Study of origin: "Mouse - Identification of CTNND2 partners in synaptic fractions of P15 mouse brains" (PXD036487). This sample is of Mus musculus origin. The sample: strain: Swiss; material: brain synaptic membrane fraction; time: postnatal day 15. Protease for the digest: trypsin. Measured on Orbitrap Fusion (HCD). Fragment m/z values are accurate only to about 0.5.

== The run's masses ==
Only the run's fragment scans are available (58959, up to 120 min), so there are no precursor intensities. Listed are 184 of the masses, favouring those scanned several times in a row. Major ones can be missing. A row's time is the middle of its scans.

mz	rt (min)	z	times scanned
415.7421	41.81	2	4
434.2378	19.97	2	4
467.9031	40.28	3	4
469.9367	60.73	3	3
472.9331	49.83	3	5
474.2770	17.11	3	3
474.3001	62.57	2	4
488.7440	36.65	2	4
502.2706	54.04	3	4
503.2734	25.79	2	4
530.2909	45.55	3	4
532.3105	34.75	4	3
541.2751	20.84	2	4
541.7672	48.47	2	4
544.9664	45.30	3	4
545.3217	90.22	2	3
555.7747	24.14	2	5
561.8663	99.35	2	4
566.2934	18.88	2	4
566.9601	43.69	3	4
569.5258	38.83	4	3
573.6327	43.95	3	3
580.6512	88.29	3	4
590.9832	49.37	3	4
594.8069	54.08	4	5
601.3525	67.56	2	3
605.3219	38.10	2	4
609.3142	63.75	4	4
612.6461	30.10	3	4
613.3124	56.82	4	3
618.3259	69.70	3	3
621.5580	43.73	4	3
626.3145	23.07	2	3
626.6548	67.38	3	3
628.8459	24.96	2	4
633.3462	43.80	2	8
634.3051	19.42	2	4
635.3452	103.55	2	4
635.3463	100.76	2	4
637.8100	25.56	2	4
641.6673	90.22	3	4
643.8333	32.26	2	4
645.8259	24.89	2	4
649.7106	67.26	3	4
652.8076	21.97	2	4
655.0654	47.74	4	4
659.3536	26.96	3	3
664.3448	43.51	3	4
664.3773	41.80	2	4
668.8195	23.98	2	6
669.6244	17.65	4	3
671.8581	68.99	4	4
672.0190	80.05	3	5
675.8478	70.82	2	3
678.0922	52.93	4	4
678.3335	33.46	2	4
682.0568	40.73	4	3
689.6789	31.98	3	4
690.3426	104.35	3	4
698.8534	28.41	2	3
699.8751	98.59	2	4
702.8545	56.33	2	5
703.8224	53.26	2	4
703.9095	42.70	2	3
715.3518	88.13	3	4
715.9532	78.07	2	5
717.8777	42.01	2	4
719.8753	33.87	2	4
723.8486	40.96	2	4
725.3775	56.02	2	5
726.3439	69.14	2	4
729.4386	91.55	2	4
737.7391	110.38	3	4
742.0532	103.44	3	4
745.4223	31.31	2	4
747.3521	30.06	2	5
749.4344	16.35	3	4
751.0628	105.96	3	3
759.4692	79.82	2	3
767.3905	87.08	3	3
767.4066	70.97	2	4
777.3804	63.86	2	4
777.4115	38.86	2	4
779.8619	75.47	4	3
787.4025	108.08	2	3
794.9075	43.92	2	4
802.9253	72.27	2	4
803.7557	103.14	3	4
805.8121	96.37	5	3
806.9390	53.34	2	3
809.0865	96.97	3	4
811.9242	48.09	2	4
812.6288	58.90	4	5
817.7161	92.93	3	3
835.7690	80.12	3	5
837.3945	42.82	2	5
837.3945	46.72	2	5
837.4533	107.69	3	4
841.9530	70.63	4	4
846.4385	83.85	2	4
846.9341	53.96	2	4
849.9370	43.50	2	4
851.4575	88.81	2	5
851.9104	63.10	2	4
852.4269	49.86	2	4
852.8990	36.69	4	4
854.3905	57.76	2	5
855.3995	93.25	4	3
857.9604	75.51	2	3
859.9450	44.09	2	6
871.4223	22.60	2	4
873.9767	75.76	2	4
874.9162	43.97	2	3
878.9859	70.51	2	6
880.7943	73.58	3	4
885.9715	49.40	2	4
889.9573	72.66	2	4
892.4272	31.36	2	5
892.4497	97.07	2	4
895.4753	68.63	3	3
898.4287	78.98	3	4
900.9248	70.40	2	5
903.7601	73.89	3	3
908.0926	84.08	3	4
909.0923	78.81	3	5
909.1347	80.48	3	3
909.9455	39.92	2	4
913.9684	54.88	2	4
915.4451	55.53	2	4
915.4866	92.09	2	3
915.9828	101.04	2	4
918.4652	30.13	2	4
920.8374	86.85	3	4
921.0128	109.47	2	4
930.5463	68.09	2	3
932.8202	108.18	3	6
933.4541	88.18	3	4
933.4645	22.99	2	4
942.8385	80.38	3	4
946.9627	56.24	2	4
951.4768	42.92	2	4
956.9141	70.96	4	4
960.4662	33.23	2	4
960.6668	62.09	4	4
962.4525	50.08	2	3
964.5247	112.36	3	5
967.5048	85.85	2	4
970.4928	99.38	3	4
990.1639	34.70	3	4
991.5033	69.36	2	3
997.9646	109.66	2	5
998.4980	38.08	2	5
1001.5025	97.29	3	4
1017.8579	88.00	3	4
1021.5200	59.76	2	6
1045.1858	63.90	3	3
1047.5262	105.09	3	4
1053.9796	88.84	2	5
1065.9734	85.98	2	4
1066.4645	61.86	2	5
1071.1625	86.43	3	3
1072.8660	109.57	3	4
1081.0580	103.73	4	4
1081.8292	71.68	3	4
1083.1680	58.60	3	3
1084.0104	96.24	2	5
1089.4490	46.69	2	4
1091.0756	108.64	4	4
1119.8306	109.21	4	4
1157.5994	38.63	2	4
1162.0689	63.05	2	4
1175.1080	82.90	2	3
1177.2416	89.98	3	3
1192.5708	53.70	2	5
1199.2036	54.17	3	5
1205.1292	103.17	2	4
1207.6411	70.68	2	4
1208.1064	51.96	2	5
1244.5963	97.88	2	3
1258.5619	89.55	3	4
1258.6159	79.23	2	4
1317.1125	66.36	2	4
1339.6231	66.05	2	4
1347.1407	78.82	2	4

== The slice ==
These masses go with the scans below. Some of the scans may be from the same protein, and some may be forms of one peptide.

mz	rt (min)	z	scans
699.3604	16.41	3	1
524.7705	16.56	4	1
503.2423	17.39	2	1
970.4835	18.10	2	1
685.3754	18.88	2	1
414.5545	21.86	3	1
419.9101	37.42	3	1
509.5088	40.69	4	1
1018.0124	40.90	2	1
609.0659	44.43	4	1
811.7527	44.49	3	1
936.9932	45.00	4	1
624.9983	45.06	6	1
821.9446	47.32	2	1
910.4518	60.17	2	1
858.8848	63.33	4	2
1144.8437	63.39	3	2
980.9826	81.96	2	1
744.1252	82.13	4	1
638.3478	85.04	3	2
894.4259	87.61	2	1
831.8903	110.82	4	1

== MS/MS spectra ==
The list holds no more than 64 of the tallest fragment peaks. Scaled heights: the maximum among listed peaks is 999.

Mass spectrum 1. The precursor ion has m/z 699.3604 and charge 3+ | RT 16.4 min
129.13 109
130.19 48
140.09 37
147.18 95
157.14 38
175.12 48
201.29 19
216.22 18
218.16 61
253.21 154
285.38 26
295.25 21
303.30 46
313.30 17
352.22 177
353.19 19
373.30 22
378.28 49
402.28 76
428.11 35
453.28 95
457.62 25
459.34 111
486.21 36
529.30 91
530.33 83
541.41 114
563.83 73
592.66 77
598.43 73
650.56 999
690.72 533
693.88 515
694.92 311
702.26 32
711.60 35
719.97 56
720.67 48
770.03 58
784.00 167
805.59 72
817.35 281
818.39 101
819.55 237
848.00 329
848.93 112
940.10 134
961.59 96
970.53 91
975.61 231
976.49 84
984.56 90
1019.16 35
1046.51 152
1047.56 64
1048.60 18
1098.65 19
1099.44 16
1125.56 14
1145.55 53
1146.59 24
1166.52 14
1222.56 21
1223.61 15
Candidate sequences:
  RAQGRGEVGSGAGPGTQAGPSAK	high
Annotation: 147.18 = y1, 218.16 = y2, 402.28 = y4, 459.34 = y5, 1098.65 = y13, 285.38 = b5^2, 378.28 = b7^2, 563.83 = b12^2, 719.97 = b16^2, 784.00 = b17^2, 819.55 = b18^2, 848.00 = b19^2, 940.10 = b21^2, 975.61 = b22^2, 650.56 = b22^3, 961.59 = y22-H2O^2, 129.13 = a1 or y1-H2O, 970.53 = y11 or y22^2

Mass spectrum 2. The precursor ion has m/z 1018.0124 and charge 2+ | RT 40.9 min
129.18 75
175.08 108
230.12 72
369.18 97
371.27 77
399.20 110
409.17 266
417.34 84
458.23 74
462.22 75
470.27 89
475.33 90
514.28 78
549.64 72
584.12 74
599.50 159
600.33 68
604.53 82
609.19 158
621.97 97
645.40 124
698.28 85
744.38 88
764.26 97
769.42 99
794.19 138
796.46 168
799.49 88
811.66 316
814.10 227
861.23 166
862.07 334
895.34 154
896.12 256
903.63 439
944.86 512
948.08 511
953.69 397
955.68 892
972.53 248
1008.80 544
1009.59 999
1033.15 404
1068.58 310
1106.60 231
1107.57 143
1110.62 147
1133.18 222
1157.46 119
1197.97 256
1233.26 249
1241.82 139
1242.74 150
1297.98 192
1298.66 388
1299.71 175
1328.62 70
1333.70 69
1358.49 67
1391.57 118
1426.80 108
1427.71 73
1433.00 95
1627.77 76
Candidate sequences:
  NDSYEKGPDSVVVHVYVK	high
Annotation: 409.17 = y3, 645.40 = y5, 744.38 = y6, 1241.82 = y11, 1298.66 = y12, 1426.80 = y13, 903.63 = y16^2, 230.12 = b2, 609.19 = b5, 794.19 = b7, 814.10 = b15^2, 944.86 = b17^2, 129.18 = y1-H2O, 769.42 = y14-H2O^2, 462.22 = b4-H2O, 1008.80 = prec-H2O^2, 1299.71 = y12 iso1, 1427.71 = y13 iso1

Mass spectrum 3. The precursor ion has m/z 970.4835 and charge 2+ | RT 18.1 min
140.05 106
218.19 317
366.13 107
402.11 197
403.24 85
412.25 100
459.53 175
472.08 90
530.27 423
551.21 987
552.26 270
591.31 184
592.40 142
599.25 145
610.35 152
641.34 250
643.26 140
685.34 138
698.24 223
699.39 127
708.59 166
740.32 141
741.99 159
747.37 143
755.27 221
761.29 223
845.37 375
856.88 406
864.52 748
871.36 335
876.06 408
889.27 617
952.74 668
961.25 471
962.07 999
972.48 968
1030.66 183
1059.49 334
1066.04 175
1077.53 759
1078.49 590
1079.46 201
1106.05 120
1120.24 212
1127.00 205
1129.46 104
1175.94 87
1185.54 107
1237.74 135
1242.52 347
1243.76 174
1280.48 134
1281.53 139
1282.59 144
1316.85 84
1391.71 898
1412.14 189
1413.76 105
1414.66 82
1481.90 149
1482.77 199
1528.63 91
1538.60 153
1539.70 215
Candidate sequences:
  AQGRGEVGSGAGPGTQAGPSAK	fairly high
Annotation: 218.19 = y2, 402.11 = y4, 530.27 = y6, 1185.54 = y14, 1242.52 = y15, 599.25 = b6, 698.24 = b7, 755.27 = b8, 591.31 = b14^2, 1282.59 = b15, 1538.60 = b18, 641.34 = y7-NH3, 871.36 = a10 or y20^2, 961.25 = prec-H2O^2, 699.39 = b7 iso1

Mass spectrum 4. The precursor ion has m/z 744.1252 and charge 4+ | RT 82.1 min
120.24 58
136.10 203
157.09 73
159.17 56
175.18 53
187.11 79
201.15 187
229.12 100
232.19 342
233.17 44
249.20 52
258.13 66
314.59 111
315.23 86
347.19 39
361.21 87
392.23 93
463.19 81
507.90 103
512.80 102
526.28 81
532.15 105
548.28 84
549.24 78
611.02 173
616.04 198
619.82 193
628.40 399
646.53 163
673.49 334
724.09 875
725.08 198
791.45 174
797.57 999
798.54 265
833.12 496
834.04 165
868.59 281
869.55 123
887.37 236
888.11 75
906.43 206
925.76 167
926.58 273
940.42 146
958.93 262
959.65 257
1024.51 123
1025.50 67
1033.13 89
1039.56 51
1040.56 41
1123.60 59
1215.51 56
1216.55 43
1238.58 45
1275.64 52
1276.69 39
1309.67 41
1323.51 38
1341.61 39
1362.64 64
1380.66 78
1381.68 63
Candidate sequences:
  VGTGPVRLEDVDAAFTDTDCVVRLPDGR	high
Annotation: 175.18 = y1, 232.19 = y2, 347.19 = y3, 507.90 = y9^2, 616.04 = y11^2, 673.49 = y12^2, 724.09 = y13^2, 797.57 = y14^2, 532.15 = y14^3, 833.12 = y15^2, 868.59 = y16^2, 925.76 = y17^2, 1033.13 = y19^2, 887.37 = y24^3, 906.43 = y25^3, 958.93 = y27^3, 258.13 = b3, 315.23 = b4, 1024.51 = b10, 512.80 = b10^2, 1123.60 = b11, 1238.58 = b12, 619.82 = b12^2, 1309.67 = b13, 1380.66 = b14, 120.24 = F immonium, 1025.50 = b10 iso1, 1381.68 = b14 iso1

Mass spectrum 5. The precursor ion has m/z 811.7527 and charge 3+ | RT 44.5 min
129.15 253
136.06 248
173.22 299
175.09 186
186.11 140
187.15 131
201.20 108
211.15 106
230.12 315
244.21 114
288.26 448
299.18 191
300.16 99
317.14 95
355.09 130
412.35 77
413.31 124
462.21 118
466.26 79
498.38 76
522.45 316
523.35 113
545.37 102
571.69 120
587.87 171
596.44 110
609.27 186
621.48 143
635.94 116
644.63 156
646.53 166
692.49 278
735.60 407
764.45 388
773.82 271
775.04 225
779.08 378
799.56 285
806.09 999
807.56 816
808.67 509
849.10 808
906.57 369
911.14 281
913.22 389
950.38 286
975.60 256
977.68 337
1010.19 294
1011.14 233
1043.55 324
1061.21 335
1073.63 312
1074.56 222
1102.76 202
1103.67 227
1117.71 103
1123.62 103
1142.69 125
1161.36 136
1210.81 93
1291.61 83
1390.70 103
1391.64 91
Against scan 2, the neutral mass is about 398.23 Da heavier. The peaks in common include that scan's b2 and b5. Moved by the same mass, divided by the ion's charge: that scan's y3 to 807.56 (y6 here), y5 to 1043.55 (y8 here), y6 to 1142.69 (y9 here), y16^2 to 1102.76 (y19^2 here).
Candidate sequences:
  NDSYEKGPDSVVVHVYVKEIR	high
Annotation: 175.09 = y1, 288.26 = y2, 545.37 = y4, 807.56 = y6, 906.57 = y7, 1043.55 = y8, 522.45 = y8^2, 1142.69 = y9, 621.48 = y10^2, 849.10 = y15^2, 913.22 = y16^2, 977.68 = y17^2, 1102.76 = y19^2, 735.60 = y19^3, 773.82 = y20^3, 230.12 = b2, 317.14 = b3, 609.27 = b5, 1291.61 = b12, 646.53 = b12^2, 1390.70 = b13, 764.45 = b14^2, 1073.63 = b19^2, 299.18 = b3-H2O, 462.21 = b4-H2O, 587.87 = b11-H2O^2, 806.09 = prec-H2O^3, 136.06 = Y immonium, 808.67 = y6 iso1, 1391.64 = b13 iso1

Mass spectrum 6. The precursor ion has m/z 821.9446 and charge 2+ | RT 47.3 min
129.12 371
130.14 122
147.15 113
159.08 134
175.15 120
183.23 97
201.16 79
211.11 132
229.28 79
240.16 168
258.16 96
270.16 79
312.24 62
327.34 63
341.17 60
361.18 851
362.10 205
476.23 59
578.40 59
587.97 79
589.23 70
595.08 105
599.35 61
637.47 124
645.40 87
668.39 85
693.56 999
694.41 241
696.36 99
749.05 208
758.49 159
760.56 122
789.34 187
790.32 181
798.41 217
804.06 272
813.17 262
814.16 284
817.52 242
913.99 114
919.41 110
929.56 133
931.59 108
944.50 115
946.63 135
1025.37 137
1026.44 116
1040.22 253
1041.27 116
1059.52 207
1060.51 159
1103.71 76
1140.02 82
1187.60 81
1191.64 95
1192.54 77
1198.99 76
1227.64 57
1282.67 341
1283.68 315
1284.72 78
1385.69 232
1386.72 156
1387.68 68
Candidate sequences:
  KEPTKDELLLDWR	high
Annotation: 175.15 = y1, 361.18 = y2, 476.23 = y3, 589.23 = y4, 944.50 = y7, 1059.52 = y8, 1187.60 = y9, 1385.69 = y11, 693.56 = y11^2, 258.16 = b2, 1282.67 = b11, 798.41 = y6-NH3, 749.05 = y12-H2O^2, 240.16 = b2-H2O, 327.34 = a3, 813.17 = prec-H2O^2, 159.08 = W immonium, 362.10 = y2 iso1, 1060.51 = y8 iso1, 1283.68 = b11 iso1, 1386.72 = y11 iso1

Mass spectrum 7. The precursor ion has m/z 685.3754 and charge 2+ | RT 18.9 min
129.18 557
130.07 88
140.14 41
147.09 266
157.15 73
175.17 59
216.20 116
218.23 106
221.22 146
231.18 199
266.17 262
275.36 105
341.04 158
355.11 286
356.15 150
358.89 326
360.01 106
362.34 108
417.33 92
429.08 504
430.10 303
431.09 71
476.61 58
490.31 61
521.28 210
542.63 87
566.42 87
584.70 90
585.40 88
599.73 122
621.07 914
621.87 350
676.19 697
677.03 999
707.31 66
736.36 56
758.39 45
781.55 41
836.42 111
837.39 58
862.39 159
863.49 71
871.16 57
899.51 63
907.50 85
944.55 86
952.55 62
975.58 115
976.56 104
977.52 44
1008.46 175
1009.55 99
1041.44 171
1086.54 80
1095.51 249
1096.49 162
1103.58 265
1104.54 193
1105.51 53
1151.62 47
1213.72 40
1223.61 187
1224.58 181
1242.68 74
Candidate sequences:
  RGPPGLEEATSKK	high
Annotation: 147.09 = y1, 275.36 = y2, 362.34 = y3, 1213.72 = y12, 707.31 = b7, 836.42 = b8, 907.50 = b9, 1008.46 = b10, 1095.51 = b11, 1223.61 = b12, 944.55 = y9-H2O, 1041.44 = y10-H2O, 129.18 = a1, 676.19 = prec-H2O^2, 837.39 = b8 iso1, 1009.55 = b10 iso1, 1096.49 = b11 iso1, 1224.58 = b12 iso1

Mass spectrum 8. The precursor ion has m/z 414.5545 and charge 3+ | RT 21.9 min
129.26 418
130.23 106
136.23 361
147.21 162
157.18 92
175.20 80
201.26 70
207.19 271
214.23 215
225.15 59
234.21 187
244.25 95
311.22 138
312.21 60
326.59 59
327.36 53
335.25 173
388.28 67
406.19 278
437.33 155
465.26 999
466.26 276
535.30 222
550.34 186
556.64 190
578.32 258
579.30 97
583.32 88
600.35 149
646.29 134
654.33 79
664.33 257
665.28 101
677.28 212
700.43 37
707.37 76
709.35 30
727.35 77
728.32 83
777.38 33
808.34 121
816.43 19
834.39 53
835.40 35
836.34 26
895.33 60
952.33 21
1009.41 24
Compared with scan 7, this peptide measures about 128.09 Da lighter. The peaks in common include scan 7's b7 and y1. Moved by the same mass: that scan's y3 to 234.21 (y2 here).
Candidate sequences:
  RGPPGLEEATSK	high
Annotation: 147.21 = y1, 234.21 = y2, 335.25 = y3, 406.19 = y4, 535.30 = y5, 664.33 = y6, 777.38 = y7, 834.39 = y8, 214.23 = b2, 311.22 = b3, 465.26 = b5, 578.32 = b6, 707.37 = b7, 388.28 = y4-H2O, 646.29 = y6-H2O, 816.43 = y8-H2O, 437.33 = a5, 129.26 = a1 or y1-H2O, 579.30 = b6 iso1, 665.28 = y6 iso1, 835.40 = y8 iso1

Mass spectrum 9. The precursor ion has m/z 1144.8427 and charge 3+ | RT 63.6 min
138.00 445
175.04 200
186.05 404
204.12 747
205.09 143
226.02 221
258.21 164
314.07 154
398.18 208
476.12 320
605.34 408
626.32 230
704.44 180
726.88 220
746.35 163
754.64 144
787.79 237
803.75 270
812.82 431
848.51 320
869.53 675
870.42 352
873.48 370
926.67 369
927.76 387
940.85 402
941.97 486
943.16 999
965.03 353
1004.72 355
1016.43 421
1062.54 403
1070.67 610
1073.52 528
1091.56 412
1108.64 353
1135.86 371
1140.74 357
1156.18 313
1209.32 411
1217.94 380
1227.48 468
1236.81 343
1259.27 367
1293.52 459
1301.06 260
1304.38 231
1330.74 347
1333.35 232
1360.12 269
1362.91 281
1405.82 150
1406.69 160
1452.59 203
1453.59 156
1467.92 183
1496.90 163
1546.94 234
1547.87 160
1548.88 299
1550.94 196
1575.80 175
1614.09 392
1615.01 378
Candidate sequences:
  RGPEGEGSMDGPGPQGDAPSFLSDSATQVEAEEK	high
Annotation: 476.12 = y4, 605.34 = y5, 704.44 = y6, 1091.56 = y10, 1293.52 = y12, 1406.69 = y13, 869.53 = y16^2, 1209.32 = y24^2, 626.32 = b6, 314.07 = b6^2, 1016.43 = b10, 1073.52 = b11, 1227.48 = b13, 1452.59 = b15, 726.88 = b15^2, 812.82 = b17^2, 848.51 = b18^2, 940.85 = b20^2, 1070.67 = b22^2, 1301.06 = b27^2, 258.21 = y2-H2O, 746.35 = b16-H2O^2, 1405.82 = b29-H2O^2, 186.05 = a2, 1453.59 = b15 iso1

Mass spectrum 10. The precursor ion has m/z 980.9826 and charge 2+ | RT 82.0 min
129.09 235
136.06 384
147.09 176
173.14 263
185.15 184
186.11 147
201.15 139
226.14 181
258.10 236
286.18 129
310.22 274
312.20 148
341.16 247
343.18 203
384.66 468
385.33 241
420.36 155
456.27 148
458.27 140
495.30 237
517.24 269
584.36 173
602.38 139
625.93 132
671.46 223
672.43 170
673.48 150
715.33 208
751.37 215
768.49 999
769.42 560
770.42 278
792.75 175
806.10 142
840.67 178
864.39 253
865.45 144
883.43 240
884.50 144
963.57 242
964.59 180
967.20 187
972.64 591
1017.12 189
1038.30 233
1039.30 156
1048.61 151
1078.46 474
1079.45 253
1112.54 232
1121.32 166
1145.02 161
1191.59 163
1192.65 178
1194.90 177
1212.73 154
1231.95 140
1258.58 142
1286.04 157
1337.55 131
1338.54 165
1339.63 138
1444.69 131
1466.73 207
Candidate sequences:
  MRNDSFIVDLFQGQYK	high
Annotation: 147.09 = y1, 310.22 = y2, 495.30 = y4, 770.42 = y6, 883.43 = y7, 1444.69 = y12, 517.24 = b4, 751.37 = b6, 864.39 = b7, 963.57 = b8, 1078.46 = b9, 1191.59 = b10, 1338.54 = b11, 1466.73 = b12, 129.09 = y1-H2O, 1192.65 = y10-H2O, 136.06 = Y immonium, 884.50 = y7 iso1, 964.59 = b8 iso1, 1079.45 = b9 iso1, 1339.63 = b11 iso1

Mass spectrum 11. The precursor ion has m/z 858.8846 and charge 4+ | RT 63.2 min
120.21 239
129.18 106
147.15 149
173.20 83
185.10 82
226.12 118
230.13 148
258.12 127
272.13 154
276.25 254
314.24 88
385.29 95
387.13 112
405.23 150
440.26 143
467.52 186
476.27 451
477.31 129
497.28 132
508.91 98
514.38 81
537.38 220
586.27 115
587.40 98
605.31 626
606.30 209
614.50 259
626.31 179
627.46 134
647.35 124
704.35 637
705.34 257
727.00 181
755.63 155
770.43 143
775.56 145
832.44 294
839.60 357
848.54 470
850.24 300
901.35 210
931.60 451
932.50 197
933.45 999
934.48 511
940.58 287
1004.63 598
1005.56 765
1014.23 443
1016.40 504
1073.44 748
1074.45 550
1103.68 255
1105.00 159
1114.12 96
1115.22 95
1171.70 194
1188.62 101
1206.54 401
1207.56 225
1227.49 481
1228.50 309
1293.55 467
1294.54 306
Same neutral mass as scan 9, in a different charge state and at about the same time. Recurring here: scan 9's b13, b15^2, b18^2, b20^2, y4, y5, y6 and y12.
Candidate sequences:
  RGPEGEGSMDGPGPQGDAPSFLSDSATQVEAEEK	high
Annotation: 147.15 = y1, 276.25 = y2, 405.23 = y3, 476.27 = y4, 605.31 = y5, 704.35 = y6, 832.44 = y7, 933.45 = y8, 467.52 = y8^2, 1004.63 = y9, 1206.54 = y11, 1293.55 = y12, 647.35 = y12^2, 1103.68 = y21^2, 440.26 = b4, 497.28 = b5, 626.31 = b6, 770.43 = b8, 901.35 = b9, 1016.40 = b10, 508.91 = b10^2, 1073.44 = b11, 537.38 = b11^2, 1227.49 = b13, 614.50 = b13^2, 727.00 = b15^2, 848.54 = b18^2, 940.58 = b20^2, 1014.23 = b21^2, 1114.12 = b23^2, 258.12 = y2-H2O, 387.13 = y3-H2O, 1188.62 = y11-H2O, 839.60 = b18-H2O^2, 931.60 = b20-H2O^2, 1105.00 = b23-H2O^2, 129.18 = a1 or y1-H2O, 1171.70 = b24^2 or y23-H2O^2, 120.21 = F immonium, 477.31 = y4 iso1, 606.30 = y5 iso1, 705.34 = y6 iso1, 934.48 = y8 iso1, 1074.45 = b11 iso1, 1207.56 = y11 iso1, 1228.50 = b13 iso1, 1294.54 = y12 iso1

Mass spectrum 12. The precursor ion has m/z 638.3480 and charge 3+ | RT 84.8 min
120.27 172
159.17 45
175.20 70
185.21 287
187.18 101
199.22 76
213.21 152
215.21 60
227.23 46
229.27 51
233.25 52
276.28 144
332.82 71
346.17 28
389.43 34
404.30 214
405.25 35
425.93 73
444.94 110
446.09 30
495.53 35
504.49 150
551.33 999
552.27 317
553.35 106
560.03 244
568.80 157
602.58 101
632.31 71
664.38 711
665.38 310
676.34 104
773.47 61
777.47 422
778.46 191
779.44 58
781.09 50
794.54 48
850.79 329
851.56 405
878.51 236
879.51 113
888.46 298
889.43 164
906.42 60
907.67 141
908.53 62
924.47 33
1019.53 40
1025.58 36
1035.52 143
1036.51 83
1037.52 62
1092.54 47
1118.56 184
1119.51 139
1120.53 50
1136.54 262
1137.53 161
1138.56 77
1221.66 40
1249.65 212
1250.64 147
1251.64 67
Candidate sequences:
  VLFREQDFTLIFQTR	high
Annotation: 175.20 = y1, 404.30 = y3, 551.33 = y4, 664.38 = y5, 332.82 = y5^2, 777.47 = y6, 389.43 = y6^2, 878.51 = y7, 1025.58 = y8, 850.79 = y13^2, 907.67 = y14^2, 213.21 = b2, 773.47 = b6, 888.46 = b7, 444.94 = b7^2, 1035.52 = b8, 1136.54 = b9, 568.80 = b9^2, 1249.65 = b10, 504.49 = y8-H2O^2, 1118.56 = b9-H2O, 560.03 = b9-H2O^2, 185.21 = a2, 276.28 = y2 or y4^2, 632.31 = prec-H2O^3, 120.27 = F immonium, 405.25 = y3 iso1, 552.27 = y4 iso1, 665.38 = y5 iso1, 778.46 = y6 iso1, 879.51 = y7 iso1, 889.43 = b7 iso1, 1036.51 = b8 iso1, 1119.51 = b9-H2O iso1, 1137.53 = b9 iso1, 1250.64 = b10 iso1

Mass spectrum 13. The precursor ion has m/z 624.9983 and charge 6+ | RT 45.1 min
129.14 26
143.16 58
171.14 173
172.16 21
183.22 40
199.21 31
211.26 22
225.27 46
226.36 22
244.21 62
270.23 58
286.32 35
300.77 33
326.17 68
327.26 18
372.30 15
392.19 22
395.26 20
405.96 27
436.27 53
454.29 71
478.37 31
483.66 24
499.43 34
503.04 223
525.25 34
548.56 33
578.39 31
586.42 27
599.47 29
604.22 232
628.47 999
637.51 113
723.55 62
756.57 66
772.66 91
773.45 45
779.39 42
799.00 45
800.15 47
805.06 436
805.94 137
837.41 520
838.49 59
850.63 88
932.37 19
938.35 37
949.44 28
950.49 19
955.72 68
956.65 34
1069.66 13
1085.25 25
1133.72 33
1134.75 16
Candidate sequences:
  VAVPTGPTPLDSTPPGGGPHPLTGQEEARAVEKEKPK	fairly high
Annotation: 244.21 = y2, 372.30 = y3, 578.39 = y10^2, 800.15 = y14^2, 955.72 = y17^2, 772.66 = y22^3, 805.06 = y23^3, 837.41 = y24^3, 171.14 = b2, 270.23 = b3, 525.25 = b6, 723.55 = b8, 129.14 = y1-H2O, 604.22 = b7-H2O, 143.16 = a2

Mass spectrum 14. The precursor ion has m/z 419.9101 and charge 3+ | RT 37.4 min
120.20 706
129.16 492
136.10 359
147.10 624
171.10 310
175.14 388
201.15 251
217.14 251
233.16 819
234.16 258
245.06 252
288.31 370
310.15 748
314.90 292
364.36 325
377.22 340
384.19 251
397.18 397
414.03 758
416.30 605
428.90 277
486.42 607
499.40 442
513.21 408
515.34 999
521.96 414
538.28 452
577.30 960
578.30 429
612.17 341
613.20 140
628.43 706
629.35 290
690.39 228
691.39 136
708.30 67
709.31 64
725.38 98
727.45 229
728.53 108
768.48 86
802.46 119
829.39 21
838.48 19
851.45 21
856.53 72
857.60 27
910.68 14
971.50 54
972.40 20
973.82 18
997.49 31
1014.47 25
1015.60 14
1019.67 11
Candidate sequences:
  QSADEVIVKLR	high
Annotation: 175.14 = y1, 288.31 = y2, 416.30 = y3, 515.34 = y4, 628.43 = y5, 314.90 = y5^2, 727.45 = y6, 364.36 = y6^2, 856.53 = y7, 428.90 = y7^2, 971.50 = y8, 486.42 = y8^2, 521.96 = y9^2, 377.22 = y10^3, 384.19 = b4-H2O, 725.38 = b7-H2O, 414.03 = prec-H2O^3, 629.35 = y5 iso1, 728.53 = y6 iso1, 857.60 = y7 iso1, 972.40 = y8 iso1

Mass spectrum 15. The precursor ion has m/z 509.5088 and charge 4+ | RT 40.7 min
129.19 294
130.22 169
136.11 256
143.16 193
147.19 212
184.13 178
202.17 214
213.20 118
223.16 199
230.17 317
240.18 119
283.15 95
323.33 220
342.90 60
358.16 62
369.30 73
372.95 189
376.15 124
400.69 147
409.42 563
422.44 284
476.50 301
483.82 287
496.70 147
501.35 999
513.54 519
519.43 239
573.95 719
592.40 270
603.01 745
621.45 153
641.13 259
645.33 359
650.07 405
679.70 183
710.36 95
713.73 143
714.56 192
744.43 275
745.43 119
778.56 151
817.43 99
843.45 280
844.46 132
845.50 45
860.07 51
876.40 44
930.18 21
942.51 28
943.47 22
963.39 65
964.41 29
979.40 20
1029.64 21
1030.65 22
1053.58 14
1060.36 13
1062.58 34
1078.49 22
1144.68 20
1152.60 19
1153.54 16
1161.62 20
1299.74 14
The same neutral mass as scan 2, at another charge and at about the same time. Shared peaks include scan 2's b2, y3, y5 and y6.
Candidate sequences:
  NDSYEKGPDSVVVHVYVK	high
Annotation: 147.19 = y1, 409.42 = y3, 645.33 = y5, 323.33 = y5^2, 744.43 = y6, 372.95 = y6^2, 843.45 = y7, 422.44 = y7^2, 942.51 = y8, 1029.64 = y9, 1144.68 = y10, 621.45 = y11^2, 650.07 = y12^2, 476.50 = y13^3, 778.56 = y14^2, 519.43 = y14^3, 860.07 = y15^2, 573.95 = y15^3, 603.01 = y16^3, 230.17 = b2, 369.30 = b6^2, 129.19 = y1-H2O, 513.54 = y14-H2O^3, 213.20 = b2-NH3, 202.17 = a2, 641.13 = y17^3 or y12-H2O^2, 136.11 = Y immonium, 745.43 = y6 iso1, 844.46 = y7 iso1

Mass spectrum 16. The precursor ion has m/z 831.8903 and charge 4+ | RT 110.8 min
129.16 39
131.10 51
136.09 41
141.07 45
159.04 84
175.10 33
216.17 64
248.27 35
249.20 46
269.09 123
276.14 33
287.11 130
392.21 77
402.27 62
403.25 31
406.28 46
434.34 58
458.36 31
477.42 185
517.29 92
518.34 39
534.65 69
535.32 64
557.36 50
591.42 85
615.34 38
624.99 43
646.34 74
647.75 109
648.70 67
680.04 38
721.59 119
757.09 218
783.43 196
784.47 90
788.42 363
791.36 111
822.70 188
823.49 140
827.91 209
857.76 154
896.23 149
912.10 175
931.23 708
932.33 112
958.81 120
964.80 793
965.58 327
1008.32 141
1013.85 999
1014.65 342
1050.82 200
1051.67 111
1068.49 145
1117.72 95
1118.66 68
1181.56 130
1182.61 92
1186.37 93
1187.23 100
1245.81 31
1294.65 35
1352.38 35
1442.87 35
Candidate sequences:
  ASQFTGYAQHDAQEFMAFLLDGLHEDLNR	high
Annotation: 175.10 = y1, 402.27 = y3, 517.29 = y4, 646.34 = y5, 783.43 = y6, 392.21 = y6^2, 477.42 = y8^2, 1068.49 = y9, 534.65 = y9^2, 1181.56 = y10, 591.42 = y10^2, 1294.65 = y11, 647.75 = y11^2, 721.59 = y12^2, 757.09 = y13^2, 822.70 = y14^2, 896.23 = y15^2, 1117.72 = y19^2, 791.36 = y20^3, 857.76 = y22^3, 912.10 = y23^3, 964.80 = y25^3, 1013.85 = y26^3, 159.04 = b2, 287.11 = b3, 434.34 = b4, 535.32 = b5, 141.07 = b2-H2O, 269.09 = b3-H2O, 131.10 = a2, 406.28 = a4, 1186.37 = y20^2 or b21^2, 136.09 = Y immonium, 518.34 = y4 iso1, 784.47 = y6 iso1, 1182.61 = y10 iso1

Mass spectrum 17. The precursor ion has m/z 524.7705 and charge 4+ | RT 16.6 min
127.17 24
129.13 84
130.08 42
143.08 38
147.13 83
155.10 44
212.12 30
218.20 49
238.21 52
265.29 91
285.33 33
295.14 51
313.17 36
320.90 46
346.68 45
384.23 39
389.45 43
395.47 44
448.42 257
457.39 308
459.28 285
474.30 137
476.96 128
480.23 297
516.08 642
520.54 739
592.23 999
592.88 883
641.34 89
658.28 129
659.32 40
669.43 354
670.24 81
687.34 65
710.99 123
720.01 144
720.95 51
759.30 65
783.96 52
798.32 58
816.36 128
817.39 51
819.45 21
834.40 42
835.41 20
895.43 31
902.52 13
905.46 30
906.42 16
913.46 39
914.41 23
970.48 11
Same neutral mass as scan 1, at another charge and at about the same time. Shared peaks include that scan's b5^2, b16^2, b17^2, b18^2, y1, y2 and y5.
Candidate sequences:
  RAQGRGEVGSGAGPGTQAGPSAK	high
Annotation: 147.13 = y1, 218.20 = y2, 459.28 = y5, 658.28 = y7, 759.30 = y8, 816.36 = y9, 913.46 = y10, 457.39 = y10^2, 970.48 = y11, 285.33 = b5^2, 592.23 = b13^2, 669.43 = b15^2, 720.01 = b16^2, 480.23 = b16^3, 783.96 = b17^2, 819.45 = b18^2, 384.23 = y4-H2O, 798.32 = y9-H2O, 895.43 = y10-H2O, 476.96 = y11-H2O^2, 710.99 = b16-H2O^2, 129.13 = a1 or y1-H2O, 520.54 = prec-H2O^4, 659.32 = y7 iso1, 817.39 = y9 iso1, 914.41 = y10 iso1

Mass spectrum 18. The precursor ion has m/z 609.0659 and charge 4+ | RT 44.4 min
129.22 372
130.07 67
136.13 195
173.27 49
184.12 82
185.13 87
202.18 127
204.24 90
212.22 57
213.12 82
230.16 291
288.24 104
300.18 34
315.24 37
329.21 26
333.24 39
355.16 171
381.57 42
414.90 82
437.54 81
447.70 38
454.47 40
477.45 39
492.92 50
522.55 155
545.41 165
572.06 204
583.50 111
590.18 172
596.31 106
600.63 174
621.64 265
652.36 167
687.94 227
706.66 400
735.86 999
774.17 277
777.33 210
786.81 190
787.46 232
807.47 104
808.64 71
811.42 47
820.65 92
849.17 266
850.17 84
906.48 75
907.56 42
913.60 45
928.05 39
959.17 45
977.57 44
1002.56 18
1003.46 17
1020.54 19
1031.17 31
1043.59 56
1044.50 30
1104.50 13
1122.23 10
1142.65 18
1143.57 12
Same neutral mass as scan 5, in a different charge state and at about the same time. The peaks in common include that scan's y8, y8^2, y9, y10^2, y15^2, y17^2, y19^3 and y20^3.
Candidate sequences:
  NDSYEKGPDSVVVHVYVKEIR	high
Annotation: 288.24 = y2, 545.41 = y4, 807.47 = y6, 906.48 = y7, 1043.59 = y8, 522.55 = y8^2, 1142.65 = y9, 572.06 = y9^2, 621.64 = y10^2, 414.90 = y10^3, 820.65 = y14^2, 849.17 = y15^2, 977.57 = y17^2, 652.36 = y17^3, 706.66 = y18^3, 735.86 = y19^3, 774.17 = y20^3, 230.16 = b2, 212.22 = b2-H2O, 213.12 = b2-NH3, 300.18 = b3-NH3, 777.33 = b7-NH3, 202.18 = a2, 136.13 = Y immonium, 907.56 = y7 iso1, 1044.50 = y8 iso1, 1143.57 = y9 iso1

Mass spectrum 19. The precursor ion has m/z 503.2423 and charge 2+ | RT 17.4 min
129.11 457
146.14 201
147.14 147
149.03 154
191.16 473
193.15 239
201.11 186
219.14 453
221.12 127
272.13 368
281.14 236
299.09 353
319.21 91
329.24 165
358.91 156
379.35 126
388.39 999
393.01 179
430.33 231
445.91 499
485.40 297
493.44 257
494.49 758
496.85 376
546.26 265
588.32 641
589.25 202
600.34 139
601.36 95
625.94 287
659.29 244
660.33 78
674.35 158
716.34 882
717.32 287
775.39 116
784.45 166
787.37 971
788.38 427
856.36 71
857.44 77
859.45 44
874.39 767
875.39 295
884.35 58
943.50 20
Candidate sequences:
  MSAGASATGPR	high
Annotation: 272.13 = y2, 329.24 = y3, 430.33 = y4, 588.32 = y6, 716.34 = y8, 358.91 = y8^2, 787.37 = y9, 874.39 = y10, 219.14 = b2, 856.36 = y10-H2O, 857.44 = y10-NH3, 201.11 = b2-H2O, 191.16 = a2, 319.21 = a4, 659.29 = y7 or b8-H2O, 494.49 = prec-H2O^2, 589.25 = y6 iso1, 717.32 = y8 iso1, 788.38 = y9 iso1, 875.39 = y10 iso1

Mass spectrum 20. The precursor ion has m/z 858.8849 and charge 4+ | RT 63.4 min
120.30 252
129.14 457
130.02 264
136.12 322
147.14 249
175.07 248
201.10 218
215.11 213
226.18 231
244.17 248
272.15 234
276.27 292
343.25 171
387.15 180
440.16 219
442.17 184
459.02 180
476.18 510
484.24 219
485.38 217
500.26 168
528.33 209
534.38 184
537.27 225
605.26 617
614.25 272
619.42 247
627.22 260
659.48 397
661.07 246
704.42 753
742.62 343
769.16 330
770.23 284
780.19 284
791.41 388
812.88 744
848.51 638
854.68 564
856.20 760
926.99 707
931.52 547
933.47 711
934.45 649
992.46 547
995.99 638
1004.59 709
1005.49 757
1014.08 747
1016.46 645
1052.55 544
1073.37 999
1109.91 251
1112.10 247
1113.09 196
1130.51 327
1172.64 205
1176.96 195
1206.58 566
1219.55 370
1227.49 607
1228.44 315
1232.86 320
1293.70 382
Same precursor as scan 11 and at about the same time. Shared peaks include scan 11's y2, y4, y5, y6, y8, y9, y11 and y12.
Candidate sequences:
  RGPEGEGSMDGPGPQGDAPSFLSDSATQVEAEEK	high
Annotation: 147.14 = y1, 276.27 = y2, 476.18 = y4, 605.26 = y5, 704.42 = y6, 933.47 = y8, 1004.59 = y9, 1206.58 = y11, 1293.70 = y12, 440.16 = b4, 1016.46 = b10, 1073.37 = b11, 537.27 = b11^2, 1227.49 = b13, 614.25 = b13^2, 812.88 = b17^2, 848.51 = b18^2, 1014.08 = b21^2, 387.15 = y3-H2O, 931.52 = b20-H2O^2, 129.14 = a1 or y1-H2O, 854.68 = prec-H2O^4, 1228.44 = b13 iso1

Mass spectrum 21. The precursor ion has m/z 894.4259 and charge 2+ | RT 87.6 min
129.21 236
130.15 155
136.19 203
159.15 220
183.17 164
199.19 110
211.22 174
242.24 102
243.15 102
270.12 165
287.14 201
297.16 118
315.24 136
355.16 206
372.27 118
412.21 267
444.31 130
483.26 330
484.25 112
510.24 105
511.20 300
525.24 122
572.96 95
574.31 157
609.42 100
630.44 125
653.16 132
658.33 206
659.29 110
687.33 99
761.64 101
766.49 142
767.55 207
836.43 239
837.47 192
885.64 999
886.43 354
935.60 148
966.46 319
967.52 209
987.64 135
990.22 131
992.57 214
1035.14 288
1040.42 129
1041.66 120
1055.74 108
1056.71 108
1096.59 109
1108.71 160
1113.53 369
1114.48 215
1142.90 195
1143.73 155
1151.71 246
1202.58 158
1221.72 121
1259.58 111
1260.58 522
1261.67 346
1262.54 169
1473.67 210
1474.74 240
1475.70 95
Candidate sequences:
  QWGGVFFAEIQSSCTK	high
Annotation: 525.24 = y5, 653.16 = y6, 766.49 = y7, 966.46 = y9, 1113.53 = y10, 1260.58 = y11, 1473.67 = y14, 315.24 = b2, 372.27 = b3, 129.21 = y1-H2O, 297.16 = b2-H2O, 355.16 = b3-NH3, 412.21 = b4-NH3, 510.24 = b5-H2O, 511.20 = b5-NH3, 658.33 = b6-NH3, 287.14 = a2, 885.64 = prec-H2O^2, 159.15 = W immonium, 659.29 = b6-NH3 iso1, 967.52 = y9 iso1, 1114.48 = y10 iso1, 1261.67 = y11 iso1, 1474.74 = y14 iso1

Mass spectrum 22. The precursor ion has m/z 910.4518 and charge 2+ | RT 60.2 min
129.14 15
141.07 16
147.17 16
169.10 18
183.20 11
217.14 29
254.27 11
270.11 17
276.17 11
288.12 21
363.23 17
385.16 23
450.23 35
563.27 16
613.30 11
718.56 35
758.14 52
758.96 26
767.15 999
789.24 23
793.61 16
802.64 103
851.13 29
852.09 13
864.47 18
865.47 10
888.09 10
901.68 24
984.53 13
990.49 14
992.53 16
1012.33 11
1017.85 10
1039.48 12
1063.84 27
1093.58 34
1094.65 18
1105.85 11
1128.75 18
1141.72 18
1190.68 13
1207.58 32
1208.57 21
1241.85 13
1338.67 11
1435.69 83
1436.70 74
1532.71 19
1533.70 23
Candidate sequences:
  LCAPPMNTQTSLLSSEK	high
Annotation: 276.17 = y2, 450.23 = y4, 563.27 = y5, 1093.58 = y10, 1207.58 = y11, 1435.69 = y13, 718.56 = y13^2, 767.15 = y14^2, 802.64 = y15^2, 217.14 = b2, 288.12 = b3, 385.16 = b4, 613.30 = b6, 1039.48 = b10-H2O, 901.68 = prec-H2O^2, 1094.65 = y10 iso1, 1208.57 = y11 iso1, 1436.70 = y13 iso1

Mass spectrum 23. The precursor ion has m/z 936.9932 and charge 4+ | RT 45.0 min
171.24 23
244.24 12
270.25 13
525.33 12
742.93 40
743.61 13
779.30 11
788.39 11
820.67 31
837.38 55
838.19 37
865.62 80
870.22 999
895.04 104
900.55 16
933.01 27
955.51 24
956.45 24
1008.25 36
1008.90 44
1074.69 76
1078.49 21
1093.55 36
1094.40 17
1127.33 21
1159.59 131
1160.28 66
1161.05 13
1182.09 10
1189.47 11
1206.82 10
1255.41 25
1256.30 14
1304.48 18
Same neutral mass as scan 13, in a different charge state and at about the same time. Recurring here: scan 13's b2, b3, y2, y17^2 and y24^3.
Candidate sequences:
  VAVPTGPTPLDSTPPGGGPHPLTGQEEARAVEKEKPK	fairly high
Annotation: 244.24 = y2, 955.51 = y17^2, 1255.41 = y24^2, 837.38 = y24^3, 1127.33 = y33^3, 1159.59 = y34^3, 171.24 = b2, 270.25 = b3, 820.67 = b9

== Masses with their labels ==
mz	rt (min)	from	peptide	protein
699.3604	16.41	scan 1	RAQGRGEVGSGAGPGTQAGPSAK	Usp19
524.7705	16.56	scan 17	RAQGRGEVGSGAGPGTQAGPSAK	Usp19
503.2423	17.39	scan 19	MSAGASATGPR	Usp19
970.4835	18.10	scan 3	AQGRGEVGSGAGPGTQAGPSAK	Usp19
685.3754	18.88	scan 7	RGPPGLEEATSKK	Usp19
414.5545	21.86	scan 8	RGPPGLEEATSK	Usp19
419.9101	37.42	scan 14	QSADEVIVKLR	Usp19
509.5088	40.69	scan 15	NDSYEKGPDSVVVHVYVK	Usp19
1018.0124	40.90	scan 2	NDSYEKGPDSVVVHVYVK	Usp19
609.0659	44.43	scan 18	NDSYEKGPDSVVVHVYVKEIR	Usp19
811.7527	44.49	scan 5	NDSYEKGPDSVVVHVYVKEIR	Usp19
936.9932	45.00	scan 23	VAVPTGPTPLDSTPPGGGPHPLTGQEEARAVEKEKPK	Usp19
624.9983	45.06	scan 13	VAVPTGPTPLDSTPPGGGPHPLTGQEEARAVEKEKPK	Usp19
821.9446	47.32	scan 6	KEPTKDELLLDWR	Usp19
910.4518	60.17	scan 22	LCAPPMNTQTSLLSSEK	Usp19
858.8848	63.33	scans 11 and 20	RGPEGEGSMDGPGPQGDAPSFLSDSATQVEAEEK	Usp19
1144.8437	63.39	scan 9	RGPEGEGSMDGPGPQGDAPSFLSDSATQVEAEEK	Usp19
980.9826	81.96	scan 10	MRNDSFIVDLFQGQYK	Usp19
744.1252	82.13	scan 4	VGTGPVRLEDVDAAFTDTDCVVRLPDGR	Usp19
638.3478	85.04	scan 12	VLFREQDFTLIFQTR	Usp19
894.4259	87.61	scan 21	QWGGVFFAEIQSSCTK	Usp19
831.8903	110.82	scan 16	ASQFTGYAQHDAQEFMAFLLDGLHEDLNR	Usp19

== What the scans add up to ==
- Scans 1, 2, 3, 4, 5, 6, 7, 8, 9, 10, 11, 12, 13, 14, 15, 16, 17, 18, 19, 20, 21, 22 and 23: 17 peptides of Ubiquitin carboxyl-terminal hydrolase 19 (Usp19, Q3UJD6). These scans cover residues 1-24, 47-114, 184-206, 213-263, 327-347, 353-367, 437-473, 620-648 and 678-693 of its 1360 residues.